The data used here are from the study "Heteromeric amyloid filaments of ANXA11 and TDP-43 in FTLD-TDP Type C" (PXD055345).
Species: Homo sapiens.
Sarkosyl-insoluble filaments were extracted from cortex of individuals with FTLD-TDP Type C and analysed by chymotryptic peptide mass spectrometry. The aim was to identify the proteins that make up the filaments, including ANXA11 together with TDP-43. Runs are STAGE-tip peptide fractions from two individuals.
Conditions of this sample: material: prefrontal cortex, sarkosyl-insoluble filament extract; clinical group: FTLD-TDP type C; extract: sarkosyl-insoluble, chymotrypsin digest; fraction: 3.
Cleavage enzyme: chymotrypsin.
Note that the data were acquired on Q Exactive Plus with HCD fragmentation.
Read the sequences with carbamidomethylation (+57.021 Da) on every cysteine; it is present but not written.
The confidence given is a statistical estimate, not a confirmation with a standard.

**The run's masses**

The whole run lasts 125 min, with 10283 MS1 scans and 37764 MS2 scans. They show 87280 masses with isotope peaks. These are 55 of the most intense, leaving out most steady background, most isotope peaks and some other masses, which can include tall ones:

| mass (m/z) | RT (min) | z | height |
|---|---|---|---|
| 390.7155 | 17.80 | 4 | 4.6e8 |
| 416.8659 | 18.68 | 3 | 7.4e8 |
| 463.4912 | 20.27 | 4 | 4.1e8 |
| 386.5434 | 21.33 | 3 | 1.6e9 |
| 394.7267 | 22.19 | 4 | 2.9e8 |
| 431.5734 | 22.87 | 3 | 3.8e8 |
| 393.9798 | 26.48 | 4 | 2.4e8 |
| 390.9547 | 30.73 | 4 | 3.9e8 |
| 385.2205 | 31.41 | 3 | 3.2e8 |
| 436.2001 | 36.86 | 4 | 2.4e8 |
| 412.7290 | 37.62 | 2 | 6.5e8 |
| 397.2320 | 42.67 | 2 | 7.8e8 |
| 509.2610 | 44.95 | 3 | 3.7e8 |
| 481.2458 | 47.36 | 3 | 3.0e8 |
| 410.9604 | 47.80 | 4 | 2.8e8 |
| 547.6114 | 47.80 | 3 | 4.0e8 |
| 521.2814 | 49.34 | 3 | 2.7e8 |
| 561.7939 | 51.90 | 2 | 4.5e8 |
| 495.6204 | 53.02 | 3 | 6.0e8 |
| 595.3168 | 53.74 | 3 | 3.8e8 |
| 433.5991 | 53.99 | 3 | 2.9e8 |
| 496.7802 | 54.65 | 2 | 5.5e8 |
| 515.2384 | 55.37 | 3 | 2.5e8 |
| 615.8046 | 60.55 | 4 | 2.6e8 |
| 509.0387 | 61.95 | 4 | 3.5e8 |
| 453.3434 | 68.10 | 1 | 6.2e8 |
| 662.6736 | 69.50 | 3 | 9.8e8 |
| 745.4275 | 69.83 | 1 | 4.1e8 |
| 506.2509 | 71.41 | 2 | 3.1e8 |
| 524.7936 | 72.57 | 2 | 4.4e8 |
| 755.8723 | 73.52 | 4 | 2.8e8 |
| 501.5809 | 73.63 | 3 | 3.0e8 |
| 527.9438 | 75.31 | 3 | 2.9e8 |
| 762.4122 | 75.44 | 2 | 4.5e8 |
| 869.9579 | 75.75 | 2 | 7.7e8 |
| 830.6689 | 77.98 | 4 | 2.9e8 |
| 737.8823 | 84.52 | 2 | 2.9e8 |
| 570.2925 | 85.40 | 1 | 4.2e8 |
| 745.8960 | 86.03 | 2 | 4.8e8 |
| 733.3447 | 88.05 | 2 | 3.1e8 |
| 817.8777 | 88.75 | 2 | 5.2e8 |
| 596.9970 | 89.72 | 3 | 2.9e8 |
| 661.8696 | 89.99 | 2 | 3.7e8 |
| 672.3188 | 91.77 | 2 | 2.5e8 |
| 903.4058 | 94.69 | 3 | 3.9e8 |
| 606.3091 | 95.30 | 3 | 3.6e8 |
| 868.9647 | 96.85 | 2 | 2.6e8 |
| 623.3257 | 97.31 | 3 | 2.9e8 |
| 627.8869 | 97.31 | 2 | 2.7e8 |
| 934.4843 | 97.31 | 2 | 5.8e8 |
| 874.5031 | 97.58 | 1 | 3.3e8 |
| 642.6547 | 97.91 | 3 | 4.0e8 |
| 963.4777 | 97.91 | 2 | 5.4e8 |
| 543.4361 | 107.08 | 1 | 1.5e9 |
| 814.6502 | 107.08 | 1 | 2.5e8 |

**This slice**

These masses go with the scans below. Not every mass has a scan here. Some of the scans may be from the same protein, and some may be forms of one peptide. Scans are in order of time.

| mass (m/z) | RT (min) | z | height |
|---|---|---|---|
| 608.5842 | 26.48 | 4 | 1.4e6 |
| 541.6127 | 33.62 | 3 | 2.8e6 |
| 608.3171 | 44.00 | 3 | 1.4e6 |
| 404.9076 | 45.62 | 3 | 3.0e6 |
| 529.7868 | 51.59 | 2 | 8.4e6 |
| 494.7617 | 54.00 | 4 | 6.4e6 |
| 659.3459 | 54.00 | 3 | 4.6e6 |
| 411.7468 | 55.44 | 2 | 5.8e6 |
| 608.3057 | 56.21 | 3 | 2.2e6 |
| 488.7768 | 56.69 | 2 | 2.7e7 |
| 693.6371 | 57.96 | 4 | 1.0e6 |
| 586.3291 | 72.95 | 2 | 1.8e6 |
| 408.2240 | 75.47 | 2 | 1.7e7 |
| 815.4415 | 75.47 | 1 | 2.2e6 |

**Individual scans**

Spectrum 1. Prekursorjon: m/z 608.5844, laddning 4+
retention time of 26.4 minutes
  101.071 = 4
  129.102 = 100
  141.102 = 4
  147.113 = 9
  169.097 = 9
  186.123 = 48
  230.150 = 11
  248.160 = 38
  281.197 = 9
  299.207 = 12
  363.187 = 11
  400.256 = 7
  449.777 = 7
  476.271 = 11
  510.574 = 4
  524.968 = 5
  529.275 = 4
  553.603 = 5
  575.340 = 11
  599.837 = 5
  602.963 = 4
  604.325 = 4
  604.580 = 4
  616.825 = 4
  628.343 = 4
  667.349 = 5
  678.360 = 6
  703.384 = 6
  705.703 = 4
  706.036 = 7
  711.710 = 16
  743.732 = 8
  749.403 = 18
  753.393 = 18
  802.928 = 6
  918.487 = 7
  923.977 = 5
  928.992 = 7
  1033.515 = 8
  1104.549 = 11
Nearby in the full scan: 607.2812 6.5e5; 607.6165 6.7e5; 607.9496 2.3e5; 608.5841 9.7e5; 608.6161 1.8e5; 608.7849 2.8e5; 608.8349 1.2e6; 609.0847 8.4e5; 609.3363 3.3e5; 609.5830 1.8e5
Fragment annotation:
147.11: y1
248.16: y2
363.19: y3
476.27: y4
575.34: y5
918.49: y9
1033.52: y10
1104.55: y11
616.83: y12(2+)
667.35: y13(2+)
753.39: y15(2+)
802.93: y16(2+)
923.98: y18(2+)
711.71: y21(3+)
749.40: y22(3+)
186.12: b2
299.21: b3
400.26: b4
928.99: b19(2+)
129.10: y1-H2O
230.15: y2-H2O
169.10: b2-NH3
281.20: b3-H2O
141.10: b3-H2O(2+)
604.33: p-NH3(4+)
101.07: Imm-Q
604.58: p-NH3(4+) M+1
Call: GKITGKNQVTATKADGGTQVIDTK (high)

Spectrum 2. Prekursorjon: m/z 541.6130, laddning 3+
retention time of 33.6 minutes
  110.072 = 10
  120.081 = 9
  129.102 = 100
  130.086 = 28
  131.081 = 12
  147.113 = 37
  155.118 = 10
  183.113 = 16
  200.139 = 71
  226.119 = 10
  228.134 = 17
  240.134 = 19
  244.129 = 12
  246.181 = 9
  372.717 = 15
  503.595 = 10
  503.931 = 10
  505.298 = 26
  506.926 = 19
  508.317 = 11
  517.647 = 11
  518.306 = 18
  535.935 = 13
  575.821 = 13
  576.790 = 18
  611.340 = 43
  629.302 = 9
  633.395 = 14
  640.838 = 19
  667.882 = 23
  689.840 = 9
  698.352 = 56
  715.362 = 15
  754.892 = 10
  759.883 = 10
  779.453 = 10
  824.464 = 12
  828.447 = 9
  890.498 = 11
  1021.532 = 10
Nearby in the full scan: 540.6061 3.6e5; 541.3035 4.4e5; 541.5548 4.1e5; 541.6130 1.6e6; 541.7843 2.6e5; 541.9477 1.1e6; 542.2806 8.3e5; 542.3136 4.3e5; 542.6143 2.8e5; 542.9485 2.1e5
Fragment annotation:
147.11: y1
246.18: y2
505.30: y5
633.40: y6
890.50: y8
1021.53: y9
576.79: y10(2+)
640.84: y11(2+)
698.35: y12(2+)
754.89: y13(2+)
503.60: y13(3+)
228.13: b2
129.10: y1-H2O
130.09: y1-NH3
372.72: y7-NH3(2+)
689.84: y12-NH3(2+)
200.14: a2
535.94: p-NH3(3+)
244.13: internal DK
503.93: y13(3+) M+1
Call: NLDKMMEQKSTAVK (high)

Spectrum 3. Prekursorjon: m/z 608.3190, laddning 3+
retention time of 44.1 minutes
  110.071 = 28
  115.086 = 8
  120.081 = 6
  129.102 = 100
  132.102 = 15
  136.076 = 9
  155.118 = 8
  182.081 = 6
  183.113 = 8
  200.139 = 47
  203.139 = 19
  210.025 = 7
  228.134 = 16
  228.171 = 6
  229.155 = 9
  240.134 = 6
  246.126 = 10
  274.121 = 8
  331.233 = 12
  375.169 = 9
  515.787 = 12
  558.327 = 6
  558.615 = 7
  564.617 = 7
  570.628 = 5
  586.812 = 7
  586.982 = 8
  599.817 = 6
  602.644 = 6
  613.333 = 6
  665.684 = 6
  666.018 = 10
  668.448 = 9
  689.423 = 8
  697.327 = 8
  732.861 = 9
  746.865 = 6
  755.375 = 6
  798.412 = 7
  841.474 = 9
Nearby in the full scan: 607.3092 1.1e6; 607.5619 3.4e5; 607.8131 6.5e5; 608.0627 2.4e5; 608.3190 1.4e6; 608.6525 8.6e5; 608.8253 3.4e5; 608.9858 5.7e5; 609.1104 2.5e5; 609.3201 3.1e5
Fragment annotation:
132.10: y1
203.14: y2
331.23: y3
689.42: y7
798.41: y14(2+)
228.13: b2
375.17: b6(2+)
697.33: b12(2+)
746.87: b13(2+)
200.14: a2
586.98: p-CH4SO(3+)
602.64: p-NH3(3+)
Call: NLDKMM[+15.9949]EQKSTAVKAL (low); or NLDKM[+15.9949]MEQKSTAVKAL (very low)
The doubt is over which residue is modified.

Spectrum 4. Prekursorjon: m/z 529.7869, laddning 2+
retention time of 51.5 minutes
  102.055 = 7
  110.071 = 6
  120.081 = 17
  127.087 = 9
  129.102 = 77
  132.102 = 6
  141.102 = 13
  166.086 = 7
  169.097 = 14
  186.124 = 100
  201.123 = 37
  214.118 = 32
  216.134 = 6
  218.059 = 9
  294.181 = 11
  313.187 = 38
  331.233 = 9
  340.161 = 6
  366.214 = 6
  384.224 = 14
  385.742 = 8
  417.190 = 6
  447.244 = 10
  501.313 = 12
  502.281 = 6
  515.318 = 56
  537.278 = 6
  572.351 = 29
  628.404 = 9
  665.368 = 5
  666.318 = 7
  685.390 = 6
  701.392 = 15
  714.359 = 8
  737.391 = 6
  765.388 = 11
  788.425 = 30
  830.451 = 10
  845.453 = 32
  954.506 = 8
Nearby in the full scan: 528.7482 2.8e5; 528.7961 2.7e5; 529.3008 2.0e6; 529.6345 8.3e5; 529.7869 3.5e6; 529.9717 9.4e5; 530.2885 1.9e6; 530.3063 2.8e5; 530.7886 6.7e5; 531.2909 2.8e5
Fragment annotation:
132.10: y1
331.23: y3
515.32: y5
628.40: y6
788.43: y7
845.45: y8
214.12: b2
186.12: a2
313.19: internal PSK
384.22: internal PSKA
Call: NVGCIPSKAL (high)

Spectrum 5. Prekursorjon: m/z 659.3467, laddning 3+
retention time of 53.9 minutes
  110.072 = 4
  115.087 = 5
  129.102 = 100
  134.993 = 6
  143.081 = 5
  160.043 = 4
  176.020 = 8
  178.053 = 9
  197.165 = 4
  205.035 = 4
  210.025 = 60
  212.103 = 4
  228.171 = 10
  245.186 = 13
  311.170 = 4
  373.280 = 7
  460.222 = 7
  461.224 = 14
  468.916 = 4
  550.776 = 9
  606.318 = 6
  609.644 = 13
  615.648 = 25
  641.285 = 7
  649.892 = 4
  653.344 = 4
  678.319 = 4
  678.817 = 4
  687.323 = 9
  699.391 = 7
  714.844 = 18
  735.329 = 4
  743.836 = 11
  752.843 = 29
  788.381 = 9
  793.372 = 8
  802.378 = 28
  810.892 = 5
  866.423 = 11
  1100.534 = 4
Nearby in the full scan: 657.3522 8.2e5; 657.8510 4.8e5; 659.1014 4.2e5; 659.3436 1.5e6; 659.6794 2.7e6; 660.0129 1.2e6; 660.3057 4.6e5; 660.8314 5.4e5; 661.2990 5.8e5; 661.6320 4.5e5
Fragment annotation:
245.19: y2
373.28: y3
143.08: b2
699.39: b7
1100.53: b11
550.78: b11(2+)
687.32: b14(2+)
752.84: b15(2+)
802.38: b16(2+)
866.42: b17(2+)
678.32: b14-H2O(2+)
743.84: b15-H2O(2+)
793.37: b16-H2O(2+)
115.09: a2
653.34: p-H2O(3+)
678.82: b14-H2O(2+) M+1
Call: AANSRAKTNADTDGMVKIL (fairly high)

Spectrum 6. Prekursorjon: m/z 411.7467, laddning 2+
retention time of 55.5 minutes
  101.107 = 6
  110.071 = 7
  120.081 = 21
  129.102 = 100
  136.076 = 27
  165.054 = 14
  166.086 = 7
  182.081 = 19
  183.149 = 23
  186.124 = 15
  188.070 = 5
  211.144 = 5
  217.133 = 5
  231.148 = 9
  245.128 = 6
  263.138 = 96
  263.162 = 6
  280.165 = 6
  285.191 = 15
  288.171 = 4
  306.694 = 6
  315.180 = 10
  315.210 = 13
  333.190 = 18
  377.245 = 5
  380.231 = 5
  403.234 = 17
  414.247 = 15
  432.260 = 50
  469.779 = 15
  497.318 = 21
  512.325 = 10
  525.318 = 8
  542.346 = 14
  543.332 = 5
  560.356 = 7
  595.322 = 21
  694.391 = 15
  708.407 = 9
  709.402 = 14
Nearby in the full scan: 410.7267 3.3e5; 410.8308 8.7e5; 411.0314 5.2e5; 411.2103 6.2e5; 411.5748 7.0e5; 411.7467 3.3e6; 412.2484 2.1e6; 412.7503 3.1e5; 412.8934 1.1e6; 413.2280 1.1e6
Fragment annotation:
166.09: y1
263.14: y2
595.32: y5
694.39: y6
285.19: b3
560.36: b5
245.13: y2-H2O
211.14: b2-NH3
542.35: b5-H2O
543.33: b5-NH3
101.11: a1
403.23: p-NH3(2+)
333.19: internal GKF
432.26: internal VGKF
120.08: Imm-F
Call: KVGKFPF (high)

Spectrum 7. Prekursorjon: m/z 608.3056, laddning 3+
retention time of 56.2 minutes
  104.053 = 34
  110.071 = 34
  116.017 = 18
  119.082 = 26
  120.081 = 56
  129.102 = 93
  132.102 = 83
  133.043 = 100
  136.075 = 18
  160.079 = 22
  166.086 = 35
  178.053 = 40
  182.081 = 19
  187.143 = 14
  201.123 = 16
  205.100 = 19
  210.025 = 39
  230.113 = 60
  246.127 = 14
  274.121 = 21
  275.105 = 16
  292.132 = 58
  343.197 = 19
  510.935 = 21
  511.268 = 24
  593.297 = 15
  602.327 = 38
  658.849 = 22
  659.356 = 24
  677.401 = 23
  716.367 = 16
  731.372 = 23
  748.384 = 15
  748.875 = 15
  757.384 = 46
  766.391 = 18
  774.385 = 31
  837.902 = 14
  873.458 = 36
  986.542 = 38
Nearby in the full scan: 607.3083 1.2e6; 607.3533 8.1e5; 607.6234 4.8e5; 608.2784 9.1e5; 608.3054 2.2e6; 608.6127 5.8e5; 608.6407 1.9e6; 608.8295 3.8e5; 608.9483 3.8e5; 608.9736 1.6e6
Fragment annotation:
132.10: y1
292.13: y2
602.33: b5
731.37: b6
658.85: b11(2+)
766.39: b14(2+)
274.12: y2-H2O
593.30: b10-H2O(2+)
757.38: b14-H2O(2+)
837.90: b15-NH3(2+)
133.04: Imm-C(cam)
659.36: b11(2+) M+1
Call: KTVCIEKNETLGGTCL (fairly high)

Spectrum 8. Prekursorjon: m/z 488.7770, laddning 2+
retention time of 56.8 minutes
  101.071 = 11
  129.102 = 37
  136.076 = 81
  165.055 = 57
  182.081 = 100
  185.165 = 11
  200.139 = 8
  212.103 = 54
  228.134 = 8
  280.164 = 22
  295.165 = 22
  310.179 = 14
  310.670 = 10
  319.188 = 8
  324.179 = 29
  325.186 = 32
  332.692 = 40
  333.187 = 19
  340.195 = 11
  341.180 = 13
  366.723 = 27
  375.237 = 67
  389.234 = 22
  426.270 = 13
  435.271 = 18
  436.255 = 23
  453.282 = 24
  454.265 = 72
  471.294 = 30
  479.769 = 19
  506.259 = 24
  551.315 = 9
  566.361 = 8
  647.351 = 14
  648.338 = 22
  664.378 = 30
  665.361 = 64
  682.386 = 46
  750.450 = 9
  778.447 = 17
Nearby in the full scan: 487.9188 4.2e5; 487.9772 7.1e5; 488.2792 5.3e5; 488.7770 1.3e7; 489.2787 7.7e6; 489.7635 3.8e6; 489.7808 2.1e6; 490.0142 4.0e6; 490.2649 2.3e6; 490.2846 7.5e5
Fragment annotation:
182.08: y1
295.17: y2
506.26: y4
471.29: b4
682.39: b6
212.10: b2-H2O
340.20: b3-H2O
341.18: b3-NH3
453.28: b4-H2O
454.27: b4-NH3
551.32: b5-NH3
664.38: b6-H2O
665.36: b6-NH3
332.69: b6-H2O(2+)
333.19: b6-NH3(2+)
778.45: b7-NH3
389.23: b7-H2O(2+)
101.07: a1
479.77: p-H2O(2+)
200.14: internal NI-CO
228.13: internal NI
325.19: internal IPN
136.08: Imm-Y
Call: QTKIPNIY (fairly high)

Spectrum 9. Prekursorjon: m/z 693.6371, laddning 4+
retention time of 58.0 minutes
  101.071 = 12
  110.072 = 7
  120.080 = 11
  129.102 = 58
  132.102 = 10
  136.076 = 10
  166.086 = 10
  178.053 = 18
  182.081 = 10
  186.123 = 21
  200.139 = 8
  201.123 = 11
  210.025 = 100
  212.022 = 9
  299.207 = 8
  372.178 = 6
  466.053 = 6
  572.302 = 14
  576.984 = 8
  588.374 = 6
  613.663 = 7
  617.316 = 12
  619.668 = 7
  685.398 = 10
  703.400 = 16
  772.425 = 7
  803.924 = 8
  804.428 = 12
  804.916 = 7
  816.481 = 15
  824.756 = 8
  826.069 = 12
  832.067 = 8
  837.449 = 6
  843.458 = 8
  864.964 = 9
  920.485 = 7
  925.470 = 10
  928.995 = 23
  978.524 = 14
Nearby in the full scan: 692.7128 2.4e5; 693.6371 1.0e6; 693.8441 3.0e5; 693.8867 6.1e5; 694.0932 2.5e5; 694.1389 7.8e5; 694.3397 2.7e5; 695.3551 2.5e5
Relative to scan 1, this peptide measures about 340.21 Da heavier. Shared peaks include scan 1's b2, b3 and b19(2+). Moved by the same mass, divided by the ion's charge: scan 1's y2 to 588.37 (y5 here), y3 to 703.40 (y6 here), y4 to 816.48 (y7 here), y13(2+) to 837.45 (y16(2+) here).
Fragment annotation:
132.10: y1
588.37: y5
703.40: y6
816.48: y7
837.45: y16(2+)
772.43: y22(3+)
186.12: b2
299.21: b3
864.96: b18(2+)
576.98: b18(3+)
929.00: b19(2+)
619.67: b19(3+)
978.52: b20(2+)
685.40: y6-H2O
920.49: b19-NH3(2+)
101.07: Imm-Q
Call: GKITGKNQVTATKADGGTQVIDTKNIL (fairly high)

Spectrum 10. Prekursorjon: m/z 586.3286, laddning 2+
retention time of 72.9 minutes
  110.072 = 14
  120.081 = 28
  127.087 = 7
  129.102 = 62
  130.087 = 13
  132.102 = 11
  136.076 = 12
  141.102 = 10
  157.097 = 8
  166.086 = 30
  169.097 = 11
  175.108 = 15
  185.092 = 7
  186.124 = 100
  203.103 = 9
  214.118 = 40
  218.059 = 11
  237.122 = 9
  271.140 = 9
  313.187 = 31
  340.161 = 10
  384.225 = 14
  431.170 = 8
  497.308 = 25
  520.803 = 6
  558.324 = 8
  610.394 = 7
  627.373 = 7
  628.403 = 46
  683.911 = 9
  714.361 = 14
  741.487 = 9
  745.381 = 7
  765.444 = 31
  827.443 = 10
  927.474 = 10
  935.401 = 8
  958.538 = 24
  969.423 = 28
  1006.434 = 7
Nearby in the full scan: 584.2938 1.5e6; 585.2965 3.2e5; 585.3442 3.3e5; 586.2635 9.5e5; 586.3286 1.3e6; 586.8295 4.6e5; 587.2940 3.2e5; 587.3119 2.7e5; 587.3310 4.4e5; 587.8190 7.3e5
Relative to scan 4, the neutral mass is about 113.08 Da heavier. Recurring here: scan 4's b2 and y1. Moved by the same mass: scan 4's y5 to 628.40 (y6 here), y6 to 741.49 (y7 here), y8 to 958.54 (y9 here).
Fragment annotation:
132.10: y1
628.40: y6
741.49: y7
958.54: y9
214.12: b2
271.14: b3
431.17: b4
927.47: b9
610.39: y6-H2O
186.12: a2
313.19: internal PSK
384.23: internal PSKA
497.31: internal PSKAL
Call: NVGCIPSKALL (high)

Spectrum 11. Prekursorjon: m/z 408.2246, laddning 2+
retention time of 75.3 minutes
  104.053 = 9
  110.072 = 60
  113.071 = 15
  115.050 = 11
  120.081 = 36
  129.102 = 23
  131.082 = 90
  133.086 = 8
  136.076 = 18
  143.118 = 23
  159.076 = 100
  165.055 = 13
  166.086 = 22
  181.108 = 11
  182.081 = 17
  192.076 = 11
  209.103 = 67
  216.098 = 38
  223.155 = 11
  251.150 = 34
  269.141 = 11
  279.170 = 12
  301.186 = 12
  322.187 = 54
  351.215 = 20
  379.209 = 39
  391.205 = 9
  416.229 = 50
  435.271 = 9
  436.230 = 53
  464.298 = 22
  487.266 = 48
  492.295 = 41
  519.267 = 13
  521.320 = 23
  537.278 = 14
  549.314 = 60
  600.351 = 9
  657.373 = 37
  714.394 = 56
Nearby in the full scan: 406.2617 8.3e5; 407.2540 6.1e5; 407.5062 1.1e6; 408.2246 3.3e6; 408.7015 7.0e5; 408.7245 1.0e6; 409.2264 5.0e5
Fragment annotation:
166.09: y1
279.17: y2
416.23: y3
487.27: y4
600.35: y5
657.37: y6
714.39: y7
159.08: b2
216.10: b3
537.28: b6
269.14: b6(2+)
519.27: b6-H2O
131.08: a2
115.05: internal GG
181.11: internal AH-CO
209.10: internal AH
223.16: internal HL-CO
251.15: internal HL
322.19: internal IAH
379.21: internal GIAH
435.27: internal IAHL
110.07: Imm-H
120.08: Imm-F
Call: TGGIAHLF (high)

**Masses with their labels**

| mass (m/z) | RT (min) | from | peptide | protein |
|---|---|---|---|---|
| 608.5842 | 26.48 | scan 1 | GKITGKNQVTATKADGGTQVIDTK | DLD |
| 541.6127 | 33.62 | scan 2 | NLDKMMEQKSTAVK | DLD |
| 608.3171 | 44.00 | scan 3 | NLDKMM[+15.9949]EQKSTAVKAL (site uncertain) | DLD |
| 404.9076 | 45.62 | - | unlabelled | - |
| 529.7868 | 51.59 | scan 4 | NVGCIPSKAL | DLD |
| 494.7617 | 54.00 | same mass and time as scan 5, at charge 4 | AANSRAKTNADTDGMVKIL | DLD |
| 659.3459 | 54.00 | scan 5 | AANSRAKTNADTDGMVKIL | DLD |
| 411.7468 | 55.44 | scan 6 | KVGKFPF | DLD |
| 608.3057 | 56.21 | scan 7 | KTVCIEKNETLGGTCL | DLD |
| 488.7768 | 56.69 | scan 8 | QTKIPNIY | DLD |
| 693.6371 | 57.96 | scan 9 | GKITGKNQVTATKADGGTQVIDTKNIL | DLD |
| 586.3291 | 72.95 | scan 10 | NVGCIPSKALL | DLD |
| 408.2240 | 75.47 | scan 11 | TGGIAHLF | DLD |
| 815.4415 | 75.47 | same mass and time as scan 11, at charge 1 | TGGIAHLF | DLD |

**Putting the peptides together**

- Scans 1, 2, 3, 4, 5, 6, 7, 8, 9, 10 and 11: 11 peptides of Dihydrolipoyl dehydrogenase, mitochondrial (DLD, P09622). These scans cover residues 66-92, 119-142, 154-180, 344-351 and 417-442 of its 509 residues.